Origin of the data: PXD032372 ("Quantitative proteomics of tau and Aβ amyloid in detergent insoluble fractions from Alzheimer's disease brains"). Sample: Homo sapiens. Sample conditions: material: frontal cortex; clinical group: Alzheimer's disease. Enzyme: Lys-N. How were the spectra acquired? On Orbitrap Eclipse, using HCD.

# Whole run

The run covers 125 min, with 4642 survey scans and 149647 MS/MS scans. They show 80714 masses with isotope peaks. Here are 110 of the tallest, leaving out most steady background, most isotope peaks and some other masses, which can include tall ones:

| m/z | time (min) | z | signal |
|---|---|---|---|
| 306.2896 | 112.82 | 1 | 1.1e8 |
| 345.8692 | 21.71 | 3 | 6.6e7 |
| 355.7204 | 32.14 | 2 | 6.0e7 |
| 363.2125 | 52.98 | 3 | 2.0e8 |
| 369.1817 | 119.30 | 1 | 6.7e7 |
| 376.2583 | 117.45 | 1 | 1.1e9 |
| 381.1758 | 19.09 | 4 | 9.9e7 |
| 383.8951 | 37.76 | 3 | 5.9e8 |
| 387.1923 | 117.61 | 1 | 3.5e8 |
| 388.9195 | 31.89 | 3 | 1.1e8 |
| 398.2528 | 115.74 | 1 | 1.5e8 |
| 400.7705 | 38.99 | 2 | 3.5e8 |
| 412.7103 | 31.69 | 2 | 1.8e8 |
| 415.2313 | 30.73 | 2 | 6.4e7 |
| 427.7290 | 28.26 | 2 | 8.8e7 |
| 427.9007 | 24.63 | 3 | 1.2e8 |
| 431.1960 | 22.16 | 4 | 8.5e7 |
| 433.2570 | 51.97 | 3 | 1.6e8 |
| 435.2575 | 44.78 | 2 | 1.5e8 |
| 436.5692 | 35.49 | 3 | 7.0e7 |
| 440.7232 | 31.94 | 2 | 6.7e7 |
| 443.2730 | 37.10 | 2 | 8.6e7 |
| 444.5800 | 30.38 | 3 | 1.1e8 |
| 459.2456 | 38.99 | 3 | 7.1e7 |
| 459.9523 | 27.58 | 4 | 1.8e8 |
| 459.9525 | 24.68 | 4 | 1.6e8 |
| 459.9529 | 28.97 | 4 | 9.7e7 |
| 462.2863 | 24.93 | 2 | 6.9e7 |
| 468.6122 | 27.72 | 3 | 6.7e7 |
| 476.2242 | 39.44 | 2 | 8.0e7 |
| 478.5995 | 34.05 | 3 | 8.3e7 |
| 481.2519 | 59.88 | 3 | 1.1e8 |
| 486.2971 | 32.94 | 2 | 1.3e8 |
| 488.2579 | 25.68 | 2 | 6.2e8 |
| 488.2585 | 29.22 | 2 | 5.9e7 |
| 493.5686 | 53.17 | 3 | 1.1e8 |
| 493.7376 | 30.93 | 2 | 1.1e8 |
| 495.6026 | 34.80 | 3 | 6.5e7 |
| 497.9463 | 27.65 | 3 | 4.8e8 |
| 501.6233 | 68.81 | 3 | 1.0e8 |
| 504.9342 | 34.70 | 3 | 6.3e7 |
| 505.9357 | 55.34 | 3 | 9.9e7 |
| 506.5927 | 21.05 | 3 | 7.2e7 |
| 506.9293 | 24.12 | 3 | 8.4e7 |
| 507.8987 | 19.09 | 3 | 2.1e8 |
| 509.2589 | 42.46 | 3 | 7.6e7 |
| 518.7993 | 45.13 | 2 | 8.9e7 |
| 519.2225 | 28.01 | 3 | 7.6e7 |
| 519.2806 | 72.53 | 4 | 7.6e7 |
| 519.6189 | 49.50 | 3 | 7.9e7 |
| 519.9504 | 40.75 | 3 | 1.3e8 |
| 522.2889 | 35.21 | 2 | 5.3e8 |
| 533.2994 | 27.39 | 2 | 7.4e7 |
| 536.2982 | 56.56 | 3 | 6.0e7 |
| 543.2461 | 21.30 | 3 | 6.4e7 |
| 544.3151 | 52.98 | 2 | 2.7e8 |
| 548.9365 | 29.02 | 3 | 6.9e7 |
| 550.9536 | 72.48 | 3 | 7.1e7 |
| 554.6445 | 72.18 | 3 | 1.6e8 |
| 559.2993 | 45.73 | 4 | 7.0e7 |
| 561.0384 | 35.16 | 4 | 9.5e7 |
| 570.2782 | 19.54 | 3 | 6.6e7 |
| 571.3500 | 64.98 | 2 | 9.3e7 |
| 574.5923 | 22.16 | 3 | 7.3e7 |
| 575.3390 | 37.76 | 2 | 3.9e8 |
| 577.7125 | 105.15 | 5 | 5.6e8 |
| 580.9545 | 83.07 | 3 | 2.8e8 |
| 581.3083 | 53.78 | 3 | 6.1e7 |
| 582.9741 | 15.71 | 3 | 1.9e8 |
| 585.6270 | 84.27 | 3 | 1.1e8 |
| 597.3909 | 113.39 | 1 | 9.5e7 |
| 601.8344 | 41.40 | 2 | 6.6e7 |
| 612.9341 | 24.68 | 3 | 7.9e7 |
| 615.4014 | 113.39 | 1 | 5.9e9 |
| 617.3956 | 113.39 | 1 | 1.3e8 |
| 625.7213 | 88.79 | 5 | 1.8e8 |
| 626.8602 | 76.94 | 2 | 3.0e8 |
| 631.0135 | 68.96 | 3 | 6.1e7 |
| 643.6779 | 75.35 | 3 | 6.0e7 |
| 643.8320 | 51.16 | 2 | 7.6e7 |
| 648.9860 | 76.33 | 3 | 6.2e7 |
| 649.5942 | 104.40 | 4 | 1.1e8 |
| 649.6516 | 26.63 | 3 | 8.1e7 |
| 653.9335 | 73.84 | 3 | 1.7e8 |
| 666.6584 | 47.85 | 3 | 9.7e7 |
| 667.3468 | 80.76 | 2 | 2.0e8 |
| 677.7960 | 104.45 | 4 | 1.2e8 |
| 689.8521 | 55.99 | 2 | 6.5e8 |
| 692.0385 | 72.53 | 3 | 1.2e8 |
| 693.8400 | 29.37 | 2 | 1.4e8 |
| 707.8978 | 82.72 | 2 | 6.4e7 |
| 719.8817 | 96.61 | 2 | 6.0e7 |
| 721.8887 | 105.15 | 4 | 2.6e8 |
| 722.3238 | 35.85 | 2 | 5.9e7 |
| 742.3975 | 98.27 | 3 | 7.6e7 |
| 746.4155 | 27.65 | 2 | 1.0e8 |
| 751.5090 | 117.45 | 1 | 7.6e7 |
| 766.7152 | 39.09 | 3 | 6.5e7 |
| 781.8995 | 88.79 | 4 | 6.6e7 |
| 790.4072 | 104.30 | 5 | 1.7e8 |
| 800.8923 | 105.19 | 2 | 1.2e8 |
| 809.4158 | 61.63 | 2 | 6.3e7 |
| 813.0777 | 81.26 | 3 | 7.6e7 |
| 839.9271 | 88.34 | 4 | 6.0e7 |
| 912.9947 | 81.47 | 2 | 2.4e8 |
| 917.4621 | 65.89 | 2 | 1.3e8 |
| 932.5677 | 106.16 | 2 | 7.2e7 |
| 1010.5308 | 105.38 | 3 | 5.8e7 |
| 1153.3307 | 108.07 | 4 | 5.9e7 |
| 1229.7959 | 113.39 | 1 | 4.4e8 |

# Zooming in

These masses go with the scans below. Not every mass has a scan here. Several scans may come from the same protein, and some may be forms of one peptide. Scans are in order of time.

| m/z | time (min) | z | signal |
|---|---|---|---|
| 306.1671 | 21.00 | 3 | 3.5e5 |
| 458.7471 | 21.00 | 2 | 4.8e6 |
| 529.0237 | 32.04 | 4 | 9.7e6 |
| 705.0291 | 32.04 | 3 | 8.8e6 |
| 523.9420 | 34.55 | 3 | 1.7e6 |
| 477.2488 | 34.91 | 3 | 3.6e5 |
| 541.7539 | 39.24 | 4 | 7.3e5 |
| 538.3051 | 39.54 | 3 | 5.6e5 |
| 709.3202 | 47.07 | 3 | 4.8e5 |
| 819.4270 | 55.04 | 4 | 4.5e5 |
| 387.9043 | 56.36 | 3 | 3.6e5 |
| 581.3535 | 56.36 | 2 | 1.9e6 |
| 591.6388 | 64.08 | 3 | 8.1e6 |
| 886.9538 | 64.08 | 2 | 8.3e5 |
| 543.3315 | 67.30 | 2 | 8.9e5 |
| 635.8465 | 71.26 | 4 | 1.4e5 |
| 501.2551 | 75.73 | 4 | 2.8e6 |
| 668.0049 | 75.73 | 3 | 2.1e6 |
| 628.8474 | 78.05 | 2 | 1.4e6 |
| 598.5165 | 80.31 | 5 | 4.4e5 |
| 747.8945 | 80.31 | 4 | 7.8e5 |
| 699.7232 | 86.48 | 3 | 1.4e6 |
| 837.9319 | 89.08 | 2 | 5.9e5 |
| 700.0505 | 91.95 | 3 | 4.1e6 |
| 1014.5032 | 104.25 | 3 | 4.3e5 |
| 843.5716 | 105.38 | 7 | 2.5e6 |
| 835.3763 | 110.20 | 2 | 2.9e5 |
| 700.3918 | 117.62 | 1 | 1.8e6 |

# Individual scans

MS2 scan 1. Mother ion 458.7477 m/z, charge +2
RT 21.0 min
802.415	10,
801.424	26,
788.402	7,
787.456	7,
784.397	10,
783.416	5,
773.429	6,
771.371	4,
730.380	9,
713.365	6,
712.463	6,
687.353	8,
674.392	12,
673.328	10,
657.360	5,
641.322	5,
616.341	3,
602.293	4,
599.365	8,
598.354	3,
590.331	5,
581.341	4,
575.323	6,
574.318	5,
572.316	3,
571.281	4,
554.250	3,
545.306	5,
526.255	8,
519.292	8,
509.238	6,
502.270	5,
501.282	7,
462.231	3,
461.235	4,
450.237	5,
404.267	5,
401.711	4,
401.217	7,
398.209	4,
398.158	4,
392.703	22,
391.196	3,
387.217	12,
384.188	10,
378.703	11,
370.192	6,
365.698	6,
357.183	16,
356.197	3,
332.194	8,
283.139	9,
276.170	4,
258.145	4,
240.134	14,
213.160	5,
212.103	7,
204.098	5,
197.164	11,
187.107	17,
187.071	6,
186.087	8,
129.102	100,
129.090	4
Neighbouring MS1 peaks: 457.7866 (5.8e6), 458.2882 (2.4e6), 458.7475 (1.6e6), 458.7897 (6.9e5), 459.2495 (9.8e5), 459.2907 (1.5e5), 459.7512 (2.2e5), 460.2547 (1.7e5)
Hits:
- KFKDPNAP, confident, 99%
Ion assignments:
ion	m/z
y2	187.107
y4	398.209
y6	641.322
y7	788.402
b2	276.170
b3	404.267
b4	519.292
b5	616.341
b6	730.380
b6++	365.698
b7	801.424
b7++	401.217
y3-H2O	283.139
y7-NH3	771.371
b4-H2O	501.282
b4-NH3	502.270
b6-NH3	713.365
b6-NH3++	357.183
b7-H2O	783.416
b7-NH3	784.397
b7-NH3++	392.703
a7	773.429
p-NH3++	450.237
FKD internal	391.196

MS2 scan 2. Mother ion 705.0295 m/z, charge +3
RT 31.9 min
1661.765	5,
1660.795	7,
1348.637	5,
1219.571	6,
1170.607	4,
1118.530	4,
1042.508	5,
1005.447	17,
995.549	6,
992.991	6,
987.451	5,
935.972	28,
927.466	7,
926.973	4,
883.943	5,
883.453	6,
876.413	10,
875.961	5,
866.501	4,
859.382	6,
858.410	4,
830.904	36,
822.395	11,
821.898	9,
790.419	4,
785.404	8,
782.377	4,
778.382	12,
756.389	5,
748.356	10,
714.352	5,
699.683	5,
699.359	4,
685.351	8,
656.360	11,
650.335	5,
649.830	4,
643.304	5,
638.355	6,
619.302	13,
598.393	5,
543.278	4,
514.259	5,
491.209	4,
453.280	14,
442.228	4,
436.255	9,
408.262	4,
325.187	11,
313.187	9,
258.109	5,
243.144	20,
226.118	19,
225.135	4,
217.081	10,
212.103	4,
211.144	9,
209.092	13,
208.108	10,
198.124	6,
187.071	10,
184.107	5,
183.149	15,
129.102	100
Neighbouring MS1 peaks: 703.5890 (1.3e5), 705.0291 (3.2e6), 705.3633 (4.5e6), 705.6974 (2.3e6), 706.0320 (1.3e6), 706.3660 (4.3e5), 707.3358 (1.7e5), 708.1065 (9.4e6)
Hits:
- KNPLPSKETIEQEKQAGES, confident, 99%
Ion assignments:
ion	m/z
y5	491.209
y6	619.302
y9	1005.447
y10	1118.530
y11	1219.571
y14++	782.377
y15	1660.795
y15++	830.904
y17++	935.972
y18++	992.991
b2	243.144
b4	453.280
b9	995.549
b15++	875.961
y2-H2O	217.081
y8-NH3	859.382
y15-H2O++	821.898
y15-NH3++	822.395
y17-H2O++	926.973
y17-NH3++	927.466
b2-H2O	225.135
b2-NH3	226.118
b4-NH3	436.255
p-NH3+++	699.359
PL-CO internal	183.149
NP-CO internal	184.107
GE internal	187.071
PL internal	211.144
NP internal	212.103
EQ internal	258.109
PSK internal	313.187
NPL internal	325.187
PSKE internal	442.228
QEKQ internal	514.259
PSKET internal	543.278
PSKETI internal	656.360

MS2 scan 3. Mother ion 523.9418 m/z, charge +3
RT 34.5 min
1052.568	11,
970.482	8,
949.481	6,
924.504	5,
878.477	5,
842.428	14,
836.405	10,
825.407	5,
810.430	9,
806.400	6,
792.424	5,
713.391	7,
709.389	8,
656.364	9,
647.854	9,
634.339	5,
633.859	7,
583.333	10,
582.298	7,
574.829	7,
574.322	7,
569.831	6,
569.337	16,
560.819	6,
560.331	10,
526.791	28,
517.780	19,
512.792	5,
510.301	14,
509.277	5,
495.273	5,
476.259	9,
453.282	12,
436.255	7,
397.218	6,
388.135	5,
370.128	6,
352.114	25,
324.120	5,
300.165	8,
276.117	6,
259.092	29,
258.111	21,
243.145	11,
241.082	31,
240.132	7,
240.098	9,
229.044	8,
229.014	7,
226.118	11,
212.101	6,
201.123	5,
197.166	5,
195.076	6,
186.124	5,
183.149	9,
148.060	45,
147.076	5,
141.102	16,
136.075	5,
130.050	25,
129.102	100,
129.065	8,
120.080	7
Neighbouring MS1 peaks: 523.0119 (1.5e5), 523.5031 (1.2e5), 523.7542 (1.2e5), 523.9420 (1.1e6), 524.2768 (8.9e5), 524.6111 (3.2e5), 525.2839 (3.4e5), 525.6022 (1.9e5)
Hits:
- KNPLPSK[+57.0215]ETIEQE, possible, 40%
- KNPLPSKE[+57.0215]TIEQE, unlikely, 35%
Same sequence; the site is what is uncertain.
Ion assignments for the first candidate:
ion	m/z
y1	148.060
y2	276.117
b2	243.145
b4	453.282
b9	1052.568
b9++	526.791
b10++	583.333
b11++	647.854
y1-H2O	130.050
y2-H2O	258.111
y2-NH3	259.092
y3-NH3	388.135
b2-NH3	226.118
b4-NH3	436.255
b9-H2O++	517.780
b10-H2O++	574.322
PLPSK[+57.0215]E internal	709.389
b10-H2O++ M+1	574.829

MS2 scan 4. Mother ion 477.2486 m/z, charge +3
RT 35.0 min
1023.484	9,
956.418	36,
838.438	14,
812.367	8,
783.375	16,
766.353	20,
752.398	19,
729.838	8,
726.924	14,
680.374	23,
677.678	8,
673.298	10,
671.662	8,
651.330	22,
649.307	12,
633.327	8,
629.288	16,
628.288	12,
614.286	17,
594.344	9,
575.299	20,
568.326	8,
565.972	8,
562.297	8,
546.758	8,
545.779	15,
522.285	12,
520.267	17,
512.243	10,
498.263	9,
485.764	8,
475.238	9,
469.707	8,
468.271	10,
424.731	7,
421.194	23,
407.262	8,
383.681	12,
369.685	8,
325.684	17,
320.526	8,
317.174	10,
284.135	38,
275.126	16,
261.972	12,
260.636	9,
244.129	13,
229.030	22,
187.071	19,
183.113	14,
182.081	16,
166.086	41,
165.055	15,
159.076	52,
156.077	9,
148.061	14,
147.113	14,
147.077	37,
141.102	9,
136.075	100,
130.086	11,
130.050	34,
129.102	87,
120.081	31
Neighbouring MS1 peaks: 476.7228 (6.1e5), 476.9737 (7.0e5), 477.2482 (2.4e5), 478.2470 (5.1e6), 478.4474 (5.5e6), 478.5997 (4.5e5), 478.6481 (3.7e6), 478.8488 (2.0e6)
Hits:
- KRETYTEDFIK, confident, 99%
Ion assignments:
ion	m/z
y1	147.113
y3	407.262
y4	522.285
y5	651.330
y6	752.398
b8	1023.484
b8++	512.243
y1-H2O	129.102
y1-NH3	130.086
y5-H2O	633.327
b4-NH3	498.263
immonium F	120.081
immonium Y	136.075

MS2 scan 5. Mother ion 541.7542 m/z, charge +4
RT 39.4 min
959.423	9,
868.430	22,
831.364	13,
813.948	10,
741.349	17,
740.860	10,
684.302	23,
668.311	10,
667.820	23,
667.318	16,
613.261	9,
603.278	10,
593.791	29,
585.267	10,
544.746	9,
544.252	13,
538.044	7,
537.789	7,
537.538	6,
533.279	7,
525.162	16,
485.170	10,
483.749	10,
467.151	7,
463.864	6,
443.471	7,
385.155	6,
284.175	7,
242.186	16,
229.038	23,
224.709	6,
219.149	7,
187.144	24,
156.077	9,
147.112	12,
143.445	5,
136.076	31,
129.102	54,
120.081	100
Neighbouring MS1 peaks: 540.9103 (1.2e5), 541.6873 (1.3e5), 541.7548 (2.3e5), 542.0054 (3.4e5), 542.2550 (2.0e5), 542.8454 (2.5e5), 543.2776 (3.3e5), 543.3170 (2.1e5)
Hits:
- KM[+15.9949]SSYAFFVQTC[+57.0215]REEHK, confident, 99%
Ion assignments:
ion	m/z
y1	147.112
y2	284.175
y7	959.423
y8++	544.252
y9++	593.791
y10++	667.318
y11++	740.860
b5	613.261
b6	684.302
b7	831.364
b10++	603.278
y1-H2O	129.102
y9-NH3++	585.267
M[+15.9949]SSY internal	485.170
immonium F	120.081
immonium Y	136.076
y10++ M+1	667.820

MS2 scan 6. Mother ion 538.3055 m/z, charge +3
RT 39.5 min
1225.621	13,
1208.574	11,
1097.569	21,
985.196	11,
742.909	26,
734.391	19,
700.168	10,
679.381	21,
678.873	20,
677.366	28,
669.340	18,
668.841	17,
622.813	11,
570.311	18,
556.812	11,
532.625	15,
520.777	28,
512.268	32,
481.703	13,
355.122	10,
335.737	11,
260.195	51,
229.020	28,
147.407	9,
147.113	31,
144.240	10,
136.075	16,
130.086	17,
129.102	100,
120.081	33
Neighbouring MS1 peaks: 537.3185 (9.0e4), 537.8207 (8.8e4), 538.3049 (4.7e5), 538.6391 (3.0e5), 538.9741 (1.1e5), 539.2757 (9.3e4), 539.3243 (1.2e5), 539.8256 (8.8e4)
Hits:
- KQLERGDVNVVDLK, probable, 90%
Ion assignments:
ion	m/z
y1	147.113
y2	260.195
y12++	678.873
y13++	742.909
b9++	520.777
b10++	570.311
b12++	677.366
y1-H2O	129.102
y1-NH3	130.086
y13-NH3++	734.391
b2-H2O++	120.081
b9-NH3++	512.268
b12-NH3++	668.841
p-NH3+++	532.625
b12-NH3++ M+1	669.340

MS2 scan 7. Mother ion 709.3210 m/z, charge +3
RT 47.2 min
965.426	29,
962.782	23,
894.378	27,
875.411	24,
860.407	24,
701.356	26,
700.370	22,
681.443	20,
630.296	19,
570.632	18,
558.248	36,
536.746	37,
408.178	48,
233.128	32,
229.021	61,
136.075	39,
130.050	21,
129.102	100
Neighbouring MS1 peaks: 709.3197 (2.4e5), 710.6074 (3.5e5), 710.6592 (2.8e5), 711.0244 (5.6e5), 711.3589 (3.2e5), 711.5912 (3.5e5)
Hits:
- KLGEM[+15.9949]WNNTAADDKQPYE, possible, 60%
Ion assignments:
ion	m/z
y3	408.178
y7	894.378
y8	965.426
b7	875.411
y1-H2O	130.050
b9-H2O++	536.746
immonium Y	136.075

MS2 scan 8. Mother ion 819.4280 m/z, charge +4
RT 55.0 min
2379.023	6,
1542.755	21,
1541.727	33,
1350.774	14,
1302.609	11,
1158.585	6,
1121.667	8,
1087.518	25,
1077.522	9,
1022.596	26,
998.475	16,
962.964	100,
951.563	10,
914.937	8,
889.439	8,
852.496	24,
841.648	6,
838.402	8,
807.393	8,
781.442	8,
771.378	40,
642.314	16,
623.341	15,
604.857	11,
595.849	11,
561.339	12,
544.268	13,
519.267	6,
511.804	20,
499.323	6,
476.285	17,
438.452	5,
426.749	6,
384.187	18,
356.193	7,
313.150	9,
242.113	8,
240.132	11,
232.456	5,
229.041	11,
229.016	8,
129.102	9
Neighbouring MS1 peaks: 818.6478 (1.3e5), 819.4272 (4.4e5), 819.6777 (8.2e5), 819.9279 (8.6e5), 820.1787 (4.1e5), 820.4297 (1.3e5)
Hits:
- KLASVPAGGAVAVSAAPGSAAPAAGSAPAAAEEKKDE, probable, 90%
Ion assignments:
ion	m/z
y10	1087.518
y10++	544.268
y13	1302.609
y16	1541.727
y16++	771.378
y21++	962.964
y21+++	642.314
y22++	998.475
y24++	1077.522
b5	499.323
b10	852.496
b10++	426.749
b11	951.563
b11++	476.285
b12	1022.596
b12++	511.804
b13	1121.667
b13++	561.339
b14++	604.857
b16	1350.774
b14-H2O++	595.849
AAP internal	240.132
PGS internal	242.113
APGS internal	313.150
PGSAA internal	384.187

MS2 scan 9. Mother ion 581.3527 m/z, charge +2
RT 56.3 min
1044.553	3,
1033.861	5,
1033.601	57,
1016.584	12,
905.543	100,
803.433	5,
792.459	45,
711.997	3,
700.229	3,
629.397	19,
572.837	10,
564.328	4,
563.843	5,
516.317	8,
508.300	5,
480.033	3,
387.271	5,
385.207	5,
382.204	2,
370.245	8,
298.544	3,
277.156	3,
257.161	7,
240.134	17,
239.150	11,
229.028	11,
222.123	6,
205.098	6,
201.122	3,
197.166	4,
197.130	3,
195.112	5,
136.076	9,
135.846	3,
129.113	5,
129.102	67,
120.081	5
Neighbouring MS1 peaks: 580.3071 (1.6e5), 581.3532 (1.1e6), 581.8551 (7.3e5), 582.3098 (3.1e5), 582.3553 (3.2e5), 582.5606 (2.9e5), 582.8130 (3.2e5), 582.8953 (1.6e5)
Hits:
- KQLYLERVL, confident, 99%
Ion assignments:
ion	m/z
y3	387.271
y4	516.317
y5	629.397
y6	792.459
y7	905.543
y8	1033.601
b2	257.161
b3	370.245
y8-NH3	1016.584
y8-H2O++	508.300
b2-H2O	239.150
b2-NH3	240.134
p-NH3++	572.837
LY internal	277.156
immonium R	129.113
immonium Y	136.076

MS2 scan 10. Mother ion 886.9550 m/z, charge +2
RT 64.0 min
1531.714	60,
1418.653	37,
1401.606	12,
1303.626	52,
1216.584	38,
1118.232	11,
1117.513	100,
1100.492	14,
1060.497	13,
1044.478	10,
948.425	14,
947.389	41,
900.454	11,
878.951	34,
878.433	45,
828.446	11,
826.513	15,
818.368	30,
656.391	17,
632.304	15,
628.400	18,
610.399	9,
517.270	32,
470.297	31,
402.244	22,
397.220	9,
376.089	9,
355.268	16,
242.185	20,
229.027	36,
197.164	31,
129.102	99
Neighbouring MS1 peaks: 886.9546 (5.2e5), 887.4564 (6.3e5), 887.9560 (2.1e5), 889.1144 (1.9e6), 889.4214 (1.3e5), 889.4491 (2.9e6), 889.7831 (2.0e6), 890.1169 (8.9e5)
Hits:
- KILDSVGIEADDDRLN, confident, 99%
Ion assignments:
ion	m/z
y3	402.244
y4	517.270
y5	632.304
y7	818.368
y8	947.389
y9	1060.497
y10	1117.513
y11	1216.584
y12	1303.626
y13	1418.653
y14	1531.714
b2	242.185
b3	355.268
b4	470.297
b6	656.391
b8	826.513
y10-NH3	1100.492
y13-NH3	1401.606
a6	628.400
p-NH3++	878.433

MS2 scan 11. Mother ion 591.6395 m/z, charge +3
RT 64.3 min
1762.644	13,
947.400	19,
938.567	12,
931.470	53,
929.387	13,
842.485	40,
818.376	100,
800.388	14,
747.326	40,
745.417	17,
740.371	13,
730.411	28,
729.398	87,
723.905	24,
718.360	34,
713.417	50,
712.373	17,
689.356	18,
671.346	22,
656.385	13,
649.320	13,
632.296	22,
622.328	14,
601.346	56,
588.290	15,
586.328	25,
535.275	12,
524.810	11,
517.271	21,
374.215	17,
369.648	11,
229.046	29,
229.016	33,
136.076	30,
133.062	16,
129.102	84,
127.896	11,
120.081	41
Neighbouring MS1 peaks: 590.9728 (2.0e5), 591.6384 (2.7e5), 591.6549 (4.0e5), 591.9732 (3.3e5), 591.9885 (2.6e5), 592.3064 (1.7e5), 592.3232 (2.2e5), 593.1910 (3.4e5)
The same neutral mass as scan 10, at another charge and at about the same time. The peaks in common include that scan's b6, y4, y5 and y8.
Hits:
- KILDSVGIEADDDRLN, confident, 99%
Ion assignments:
ion	m/z
y1	133.062
y4	517.271
y5	632.296
y6	747.326
y8	947.400
b6	656.385
b7	713.417
y8-H2O	929.387
Probably co-isolated: KASTEATELLQNIRQA/3 at m/z 591.65, with y3 374.215, y6 729.398, y7 842.485, b9 931.470

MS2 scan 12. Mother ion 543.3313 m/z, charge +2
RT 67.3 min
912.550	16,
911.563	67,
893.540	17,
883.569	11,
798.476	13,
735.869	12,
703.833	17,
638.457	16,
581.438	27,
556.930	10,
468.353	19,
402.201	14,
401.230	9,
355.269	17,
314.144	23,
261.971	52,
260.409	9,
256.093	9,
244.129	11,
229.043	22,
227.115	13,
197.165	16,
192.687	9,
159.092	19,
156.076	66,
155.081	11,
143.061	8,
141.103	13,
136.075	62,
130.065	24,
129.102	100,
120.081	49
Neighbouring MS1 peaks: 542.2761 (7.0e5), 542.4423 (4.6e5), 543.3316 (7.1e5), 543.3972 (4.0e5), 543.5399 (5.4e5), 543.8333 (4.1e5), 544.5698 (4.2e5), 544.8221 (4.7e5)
Hits:
- KILIIGESGVG, confident, 99%
Ion assignments:
ion	m/z
b3	355.269
b4	468.353
b5	581.438
b6	638.457
b9-H2O	893.540
SGV internal	244.129

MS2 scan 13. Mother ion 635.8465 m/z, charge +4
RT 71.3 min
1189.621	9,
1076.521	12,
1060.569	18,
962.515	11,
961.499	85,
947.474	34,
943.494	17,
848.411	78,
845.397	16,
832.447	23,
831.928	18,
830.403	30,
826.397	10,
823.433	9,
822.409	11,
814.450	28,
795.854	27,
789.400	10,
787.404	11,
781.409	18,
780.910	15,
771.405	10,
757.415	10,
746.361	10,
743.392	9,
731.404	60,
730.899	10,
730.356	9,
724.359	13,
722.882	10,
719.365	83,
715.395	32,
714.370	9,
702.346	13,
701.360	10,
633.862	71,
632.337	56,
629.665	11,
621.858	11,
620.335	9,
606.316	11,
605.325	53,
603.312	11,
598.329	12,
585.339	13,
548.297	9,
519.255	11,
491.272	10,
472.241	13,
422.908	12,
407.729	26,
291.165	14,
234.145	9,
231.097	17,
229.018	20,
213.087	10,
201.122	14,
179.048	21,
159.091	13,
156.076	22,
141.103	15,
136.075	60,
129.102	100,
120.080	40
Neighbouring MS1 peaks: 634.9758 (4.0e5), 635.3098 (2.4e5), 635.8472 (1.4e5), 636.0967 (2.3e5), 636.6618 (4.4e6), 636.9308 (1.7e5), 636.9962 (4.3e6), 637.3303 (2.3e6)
Hits:
- KHIVLSGGSTMYPGLPSRLEREL, possible, 60%
Ion assignments:
ion	m/z
y10++	585.339
y11++	633.862
y11+++	422.908
y12++	715.395
y13++	780.910
b15++	771.405
y8-H2O++	491.272
immonium Y	136.075
y13++ M+1	781.409
Probably co-isolated: KGADFLVTEVENGGSLGSK/3 at m/z 636.66, with y2 234.145, y3 291.165, b5 519.255, y7 605.325, b6 632.337, y8 719.365, b7 731.404, y9 848.411, y10 947.474, b9 961.499, b10 1060.569, y11 1076.521

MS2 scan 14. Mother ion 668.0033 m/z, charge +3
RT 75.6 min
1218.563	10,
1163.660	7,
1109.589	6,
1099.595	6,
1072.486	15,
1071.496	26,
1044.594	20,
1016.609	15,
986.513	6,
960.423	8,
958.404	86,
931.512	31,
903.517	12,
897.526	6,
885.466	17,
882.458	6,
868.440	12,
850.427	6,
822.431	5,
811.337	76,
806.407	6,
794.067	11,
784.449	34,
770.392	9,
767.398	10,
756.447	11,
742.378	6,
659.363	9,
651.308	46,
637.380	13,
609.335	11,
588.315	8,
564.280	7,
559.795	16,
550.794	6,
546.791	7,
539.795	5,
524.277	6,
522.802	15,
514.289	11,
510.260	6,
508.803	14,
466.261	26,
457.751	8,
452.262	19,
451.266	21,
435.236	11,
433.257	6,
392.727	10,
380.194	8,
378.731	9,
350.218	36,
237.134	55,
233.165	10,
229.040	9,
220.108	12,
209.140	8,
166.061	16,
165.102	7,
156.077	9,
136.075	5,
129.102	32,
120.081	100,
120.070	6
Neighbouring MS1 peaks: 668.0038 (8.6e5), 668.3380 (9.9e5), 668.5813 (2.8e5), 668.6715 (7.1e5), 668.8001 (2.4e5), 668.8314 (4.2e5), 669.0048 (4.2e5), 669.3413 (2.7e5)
Hits:
- KRPPSAFFLFC[+57.0215]SEYRP, confident, 99%
Ion assignments:
ion	m/z
y3	435.236
y4	564.280
y5	651.308
y6	811.337
y7	958.404
y8	1071.496
y9	1218.563
b6	637.380
b7	784.449
b7++	392.727
b8	931.512
b8++	466.261
b9	1044.594
b9++	522.802
b8-NH3++	457.751
b9-NH3++	514.289
a7	756.447
a8	903.517
a9	1016.609
immonium F	120.081
immonium Y	136.075

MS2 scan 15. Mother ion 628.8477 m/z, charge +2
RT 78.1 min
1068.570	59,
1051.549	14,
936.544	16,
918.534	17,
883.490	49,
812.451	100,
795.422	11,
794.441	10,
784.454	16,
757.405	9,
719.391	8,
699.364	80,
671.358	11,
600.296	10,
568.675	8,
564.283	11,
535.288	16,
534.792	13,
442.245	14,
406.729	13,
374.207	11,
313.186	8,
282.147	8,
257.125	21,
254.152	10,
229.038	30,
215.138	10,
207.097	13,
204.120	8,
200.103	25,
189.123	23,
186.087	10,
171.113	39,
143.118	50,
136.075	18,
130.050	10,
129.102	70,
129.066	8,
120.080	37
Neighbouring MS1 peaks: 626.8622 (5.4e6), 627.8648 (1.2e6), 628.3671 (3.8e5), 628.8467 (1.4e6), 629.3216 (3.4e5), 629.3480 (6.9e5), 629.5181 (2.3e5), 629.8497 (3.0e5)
Hits:
- KNIEDVIAQGIG, probable, 90%
Ion assignments:
ion	m/z
y2	189.123
y4	374.207
b5	600.296
b6	699.364
b7	812.451
b7++	406.729
b8	883.490
b8++	442.245
b10	1068.570
b10++	534.792
y2-H2O	171.113
b7-H2O	794.441
b7-NH3	795.422
b10-NH3	1051.549
a7	784.454
QG internal	186.087
AQ internal	200.103
AQG internal	257.125
IAQ internal	313.186

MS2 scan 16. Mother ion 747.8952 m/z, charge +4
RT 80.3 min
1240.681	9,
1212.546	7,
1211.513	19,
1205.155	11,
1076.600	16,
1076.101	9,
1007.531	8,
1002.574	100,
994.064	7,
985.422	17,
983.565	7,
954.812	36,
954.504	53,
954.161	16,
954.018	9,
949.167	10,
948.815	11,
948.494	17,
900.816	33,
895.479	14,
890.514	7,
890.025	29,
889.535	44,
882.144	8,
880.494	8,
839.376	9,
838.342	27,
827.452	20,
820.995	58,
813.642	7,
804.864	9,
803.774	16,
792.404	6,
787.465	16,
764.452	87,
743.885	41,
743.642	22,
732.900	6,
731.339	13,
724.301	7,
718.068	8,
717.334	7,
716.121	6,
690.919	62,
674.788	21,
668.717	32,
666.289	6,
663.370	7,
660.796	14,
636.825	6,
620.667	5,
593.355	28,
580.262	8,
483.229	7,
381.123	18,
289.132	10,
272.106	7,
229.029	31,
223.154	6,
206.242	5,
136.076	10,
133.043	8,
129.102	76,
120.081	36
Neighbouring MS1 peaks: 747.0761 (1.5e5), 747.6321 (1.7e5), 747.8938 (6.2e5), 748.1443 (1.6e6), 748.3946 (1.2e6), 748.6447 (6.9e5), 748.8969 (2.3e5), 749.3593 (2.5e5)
Hits:
- KC[+57.0215]GYAGSNFPEHIFPALVGRPIIRSTT, probable, 90%
Ion assignments:
ion	m/z
y7	787.465
y13++	690.919
y14++	764.452
y15++	820.995
y16++	889.535
y16+++	593.355
y18++	1002.574
y18+++	668.717
y19++	1076.101
y22++	1205.155
y22+++	803.774
y23++	1240.681
y23+++	827.452
y25+++	900.816
y26+++	954.161
b2	289.132
b5	580.262
b7	724.301
b8	838.342
b9	985.422
b11	1211.513
b12++	674.788
b13++	731.339
b14++	804.864
y9-NH3	983.565
y18-NH3++	994.064
b2-NH3	272.106
b12-NH3++	666.289
p-NH3++++	743.642
C[+57.0215]GY internal	381.123
immonium F	120.081
immonium C(cam)	133.043
immonium Y	136.076
y19++ M+1	1076.600

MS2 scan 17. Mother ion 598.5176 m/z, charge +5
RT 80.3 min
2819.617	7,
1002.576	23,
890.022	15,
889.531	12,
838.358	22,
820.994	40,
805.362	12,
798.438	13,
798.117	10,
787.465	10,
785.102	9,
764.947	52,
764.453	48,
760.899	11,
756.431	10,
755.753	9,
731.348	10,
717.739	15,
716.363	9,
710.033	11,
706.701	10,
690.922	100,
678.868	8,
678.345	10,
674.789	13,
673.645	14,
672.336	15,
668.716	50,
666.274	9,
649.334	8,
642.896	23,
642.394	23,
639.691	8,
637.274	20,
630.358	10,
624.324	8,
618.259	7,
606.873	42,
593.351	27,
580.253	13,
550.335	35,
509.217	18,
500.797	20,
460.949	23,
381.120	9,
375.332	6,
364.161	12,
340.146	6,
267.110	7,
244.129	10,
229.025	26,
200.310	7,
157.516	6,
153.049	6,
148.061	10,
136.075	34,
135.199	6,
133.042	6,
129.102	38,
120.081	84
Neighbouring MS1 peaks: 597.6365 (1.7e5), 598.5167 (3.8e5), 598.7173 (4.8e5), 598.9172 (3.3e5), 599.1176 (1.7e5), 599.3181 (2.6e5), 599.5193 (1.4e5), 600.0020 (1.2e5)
Same neutral mass as scan 16, in a different charge state and at about the same time. Shared peaks include scan 16's y7, y13++, y14++, y15++, y16++, y16+++, y18++ and y18+++.
Hits:
- KC[+57.0215]GYAGSNFPEHIFPALVGRPIIRSTT, confident, 99%
Ion assignments:
ion	m/z
y7	787.465
y9++	500.797
y10++	550.335
y11++	606.873
y12++	642.394
y13++	690.922
y13+++	460.949
y14++	764.453
y15++	820.994
y16++	889.531
y16+++	593.351
y18++	1002.576
y18+++	668.716
y19+++	717.739
y20+++	755.753
b4	509.217
b5	580.253
b6	637.274
b12++	674.789
b12-NH3++	666.274
EH internal	267.110
PEH internal	364.161
C[+57.0215]GY internal	381.120
immonium F	120.081
immonium C(cam)	133.042
immonium Y	136.075
y12++ M+1	642.896

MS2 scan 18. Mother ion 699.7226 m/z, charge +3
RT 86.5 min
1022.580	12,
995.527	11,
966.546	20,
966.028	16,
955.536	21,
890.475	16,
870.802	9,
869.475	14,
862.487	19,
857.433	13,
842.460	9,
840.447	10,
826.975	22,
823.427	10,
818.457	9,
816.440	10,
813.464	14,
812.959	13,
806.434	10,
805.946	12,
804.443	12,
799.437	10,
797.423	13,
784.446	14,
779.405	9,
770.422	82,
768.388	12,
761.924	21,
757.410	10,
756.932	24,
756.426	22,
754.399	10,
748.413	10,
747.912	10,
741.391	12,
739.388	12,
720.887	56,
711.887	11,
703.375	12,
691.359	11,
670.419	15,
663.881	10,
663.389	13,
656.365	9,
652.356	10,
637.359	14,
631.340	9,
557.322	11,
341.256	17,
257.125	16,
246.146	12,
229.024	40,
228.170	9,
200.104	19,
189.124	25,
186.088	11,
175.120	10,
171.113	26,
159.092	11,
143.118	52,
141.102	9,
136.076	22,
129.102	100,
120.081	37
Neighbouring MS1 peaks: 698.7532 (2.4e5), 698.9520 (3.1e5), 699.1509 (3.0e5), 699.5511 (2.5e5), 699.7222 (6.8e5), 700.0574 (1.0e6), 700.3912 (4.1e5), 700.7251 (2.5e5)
Against scan 15, this peptide measures about 840.47 Da heavier. Shared peaks include that scan's y2. Shifted by that mass, divided by the ion's charge: that scan's b7++ to 826.975 (b15++ here), b8++ to 862.487 (b16++ here).
Hits:
- KVISELNGKNIEDVIAQGIG, confident, 99%
Ion assignments:
ion	m/z
y2	189.124
y3	246.146
b2	228.170
b3	341.256
b5	557.322
b6	670.419
b7	784.446
b13++	720.887
b14++	770.422
b15++	826.975
b16++	862.487
y2-H2O	171.113
y8-H2O	754.399
b13-H2O++	711.887
b14-NH3++	761.924
b15-NH3++	818.457
AQG internal	257.125

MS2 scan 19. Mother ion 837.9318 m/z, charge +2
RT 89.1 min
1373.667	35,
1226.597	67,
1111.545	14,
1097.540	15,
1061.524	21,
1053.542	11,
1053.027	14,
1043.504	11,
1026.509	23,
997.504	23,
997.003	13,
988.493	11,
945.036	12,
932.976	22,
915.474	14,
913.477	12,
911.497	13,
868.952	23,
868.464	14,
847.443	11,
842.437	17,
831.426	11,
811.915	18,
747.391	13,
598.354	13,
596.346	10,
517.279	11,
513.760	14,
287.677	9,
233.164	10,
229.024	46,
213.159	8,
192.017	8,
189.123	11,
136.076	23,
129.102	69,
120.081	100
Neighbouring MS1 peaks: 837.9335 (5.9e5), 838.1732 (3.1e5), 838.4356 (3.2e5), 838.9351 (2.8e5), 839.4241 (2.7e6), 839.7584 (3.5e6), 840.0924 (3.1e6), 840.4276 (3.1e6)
Hits:
- KLQLDSPEDAEFIVA, confident, 99%
Ion assignments:
ion	m/z
y2	189.123
b5	598.354
b8	911.497
b9	1026.509
b9++	513.760
b10	1097.540
b11	1226.597
b12	1373.667
immonium F	120.081

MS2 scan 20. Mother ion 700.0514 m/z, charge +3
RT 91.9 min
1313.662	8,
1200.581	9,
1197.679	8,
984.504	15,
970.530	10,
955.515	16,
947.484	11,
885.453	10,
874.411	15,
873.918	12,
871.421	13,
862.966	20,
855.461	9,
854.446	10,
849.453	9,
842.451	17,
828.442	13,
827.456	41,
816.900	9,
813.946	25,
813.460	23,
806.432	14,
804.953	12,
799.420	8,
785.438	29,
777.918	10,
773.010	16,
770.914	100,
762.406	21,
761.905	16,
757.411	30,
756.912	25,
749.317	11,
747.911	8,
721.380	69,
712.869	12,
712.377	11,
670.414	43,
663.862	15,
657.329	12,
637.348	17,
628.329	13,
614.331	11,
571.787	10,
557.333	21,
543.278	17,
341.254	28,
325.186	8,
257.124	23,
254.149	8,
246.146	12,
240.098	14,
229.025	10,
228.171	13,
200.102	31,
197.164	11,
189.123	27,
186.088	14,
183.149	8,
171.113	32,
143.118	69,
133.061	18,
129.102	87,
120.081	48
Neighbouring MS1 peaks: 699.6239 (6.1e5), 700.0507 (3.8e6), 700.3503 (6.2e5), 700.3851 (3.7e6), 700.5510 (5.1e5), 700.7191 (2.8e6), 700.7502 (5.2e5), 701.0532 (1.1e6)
Compared with scan 18, this peptide measures about 0.99 Da heavier. Recurring here: that scan's b2, b3, b5, b6, y2 and y3. Shifted by that mass, divided by the ion's charge: that scan's b7 to 785.438, b13++ to 721.380, b14++ to 770.914, b15++ to 827.456, b16++ to 862.966.
Hits:
- KVISELN[+0.9840]GKNIEDVIAQGIG, confident, 98%
Ion assignments:
ion	m/z
y2	189.123
y3	246.146
b2	228.171
b3	341.254
b5	557.333
b6	670.414
b7	785.438
b11	1197.679
b12++	663.862
b13++	721.380
b14++	770.914
b15++	827.456
b16++	862.966
b18++	955.515
y2-H2O	171.113
b13-H2O++	712.377
b13-NH3++	712.869
b14-H2O++	761.905
b14-NH3++	762.406
QG internal	186.088
AQ internal	200.102
AQG internal	257.124

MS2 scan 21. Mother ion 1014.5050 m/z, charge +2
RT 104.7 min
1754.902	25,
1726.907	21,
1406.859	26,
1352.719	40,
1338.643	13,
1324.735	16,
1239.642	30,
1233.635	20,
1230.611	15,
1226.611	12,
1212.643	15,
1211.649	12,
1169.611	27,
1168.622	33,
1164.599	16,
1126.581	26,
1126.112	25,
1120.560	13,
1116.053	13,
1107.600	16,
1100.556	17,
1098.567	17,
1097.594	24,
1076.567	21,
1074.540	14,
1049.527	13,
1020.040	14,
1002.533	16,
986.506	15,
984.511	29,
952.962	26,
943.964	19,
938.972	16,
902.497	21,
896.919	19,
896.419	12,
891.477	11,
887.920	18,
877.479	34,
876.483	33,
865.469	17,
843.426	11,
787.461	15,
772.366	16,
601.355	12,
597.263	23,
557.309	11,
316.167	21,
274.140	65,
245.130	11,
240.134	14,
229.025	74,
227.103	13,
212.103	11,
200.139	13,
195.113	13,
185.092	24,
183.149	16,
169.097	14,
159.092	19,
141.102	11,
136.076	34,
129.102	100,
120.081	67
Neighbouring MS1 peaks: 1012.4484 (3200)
Hits:
- MRYVASYLLAALGGNSSPSA, probable, 90%
Ion assignments:
ion	m/z
y3	274.140
b8	984.511
b9	1097.594
b10	1168.622
b11	1239.642
b12	1352.719
b17	1754.902
a17	1726.907
immonium Y	136.076

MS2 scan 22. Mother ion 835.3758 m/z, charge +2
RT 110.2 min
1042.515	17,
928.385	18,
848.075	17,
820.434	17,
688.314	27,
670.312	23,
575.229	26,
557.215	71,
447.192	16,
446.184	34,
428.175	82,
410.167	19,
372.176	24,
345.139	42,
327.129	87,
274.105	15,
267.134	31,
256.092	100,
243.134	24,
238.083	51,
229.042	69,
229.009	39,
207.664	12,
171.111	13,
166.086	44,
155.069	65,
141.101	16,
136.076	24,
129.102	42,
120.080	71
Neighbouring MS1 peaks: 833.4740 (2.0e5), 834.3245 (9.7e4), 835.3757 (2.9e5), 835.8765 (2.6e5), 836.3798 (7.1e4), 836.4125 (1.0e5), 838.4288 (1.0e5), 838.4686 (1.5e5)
Hits:
- [+42.0106]-GSSATEIEELENTTF, confident, 99%
Ion assignments:
ion	m/z
y1	166.086
y2	267.134
b3	274.105
b4	345.139
b5	446.184
b6	575.229
b7	688.314
b3-H2O	256.092
b4-H2O	327.129
b5-H2O	428.175
b6-H2O	557.215
b9-H2O	928.385
EI internal	243.134
EIE internal	372.176
immonium F	120.080

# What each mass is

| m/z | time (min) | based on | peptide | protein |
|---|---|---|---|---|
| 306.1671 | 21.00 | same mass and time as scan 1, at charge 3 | KFKDPNAP | HMGB1 (or a close relative) |
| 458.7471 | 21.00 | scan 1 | KFKDPNAP | HMGB1 (or a close relative) |
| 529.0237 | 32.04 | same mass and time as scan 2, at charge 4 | KNPLPSKETIEQEKQAGES | TMSB4X |
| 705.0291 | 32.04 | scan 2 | KNPLPSKETIEQEKQAGES | TMSB4X |
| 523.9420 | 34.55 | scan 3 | KNPLPSK[+57.0215]ETIEQE (only a guess) | TMSB4X, if the peptide is right |
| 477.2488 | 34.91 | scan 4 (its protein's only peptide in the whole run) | KRETYTEDFIK | MRPS9 (rests on one peptide) |
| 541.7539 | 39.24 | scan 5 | KM[+15.9949]SSYAFFVQTC[+57.0215]REEHK | HMGB1 (or a close relative) |
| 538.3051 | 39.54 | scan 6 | KQLERGDVNVVDLK | PDE1A (or a close relative) |
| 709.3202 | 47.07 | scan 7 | KLGEM[+15.9949]WNNTAADDKQPYE (uncertain) | HMGB1, if the peptide is right |
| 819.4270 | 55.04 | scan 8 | KLASVPAGGAVAVSAAPGSAAPAAGSAPAAAEEKKDE | RPLP2 |
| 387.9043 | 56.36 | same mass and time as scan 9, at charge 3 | KQLYLERVL | ACTR2 |
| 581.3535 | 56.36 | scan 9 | KQLYLERVL | ACTR2 |
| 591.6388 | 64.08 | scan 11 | KILDSVGIEADDDRLN | RPLP2 |
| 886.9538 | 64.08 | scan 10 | KILDSVGIEADDDRLN | RPLP2 |
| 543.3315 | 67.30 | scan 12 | KILIIGESGVG | RAB18 |
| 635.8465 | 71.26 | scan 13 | KHIVLSGGSTMYPGLPSRLEREL (uncertain) | ACTR2, if the peptide is right |
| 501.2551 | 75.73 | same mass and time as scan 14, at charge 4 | KRPPSAFFLFC[+57.0215]SEYRP | HMGB1 |
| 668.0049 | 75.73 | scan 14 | KRPPSAFFLFC[+57.0215]SEYRP | HMGB1 |
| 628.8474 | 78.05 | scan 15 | KNIEDVIAQGIG | RPLP2 |
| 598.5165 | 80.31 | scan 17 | KC[+57.0215]GYAGSNFPEHIFPALVGRPIIRSTT | ACTR2 |
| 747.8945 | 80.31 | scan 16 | KC[+57.0215]GYAGSNFPEHIFPALVGRPIIRSTT | ACTR2 |
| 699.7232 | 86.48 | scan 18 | KVISELNGKNIEDVIAQGIG | RPLP2 |
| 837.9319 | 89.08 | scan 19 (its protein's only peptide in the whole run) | KLQLDSPEDAEFIVA | PSMD3 (rests on one peptide) |
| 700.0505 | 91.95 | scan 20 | KVISELN[+0.9840]GKNIEDVIAQGIG | RPLP2 |
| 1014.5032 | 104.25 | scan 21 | MRYVASYLLAALGGNSSPSA | RPLP2 |
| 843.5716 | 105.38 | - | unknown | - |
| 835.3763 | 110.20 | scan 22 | [+42.0106]-GSSATEIEELENTTF | PDE1A (or a close relative) |
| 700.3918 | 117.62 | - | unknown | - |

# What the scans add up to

- Scans 1, 5 and 14: 3 peptides of High mobility group protein B1 (HMGB1, P09429). These scans cover residues 12-28 and 88-111 of its 215 residues. 2 of the peptides could also come from a close relative. Scan 7 may belong here too.
- Scans 6 and 22: 2 peptides of Isoform 4 of Dual specificity calcium/calmodulin-dependent 3',5'-cyclic nucleotide phosphodiesterase 1A (PDE1A, P54750-4). These scans cover residues 2-16 and 40-53 of its 545 residues. Each could also come from a close relative.
- Scans 8, 10, 11, 15, 18, 20 and 21: 5 peptides of Large ribosomal subunit protein P2 (RPLP2, P05387). These scans cover residues 1-20 and 25-97 of its 115 residues.
- Scans 9, 16 and 17: 2 peptides of Actin-related protein 2 (ACTR2, P61160). These scans cover residues 19-45 and 322-330 of its 394 residues. Scan 13 may belong here too.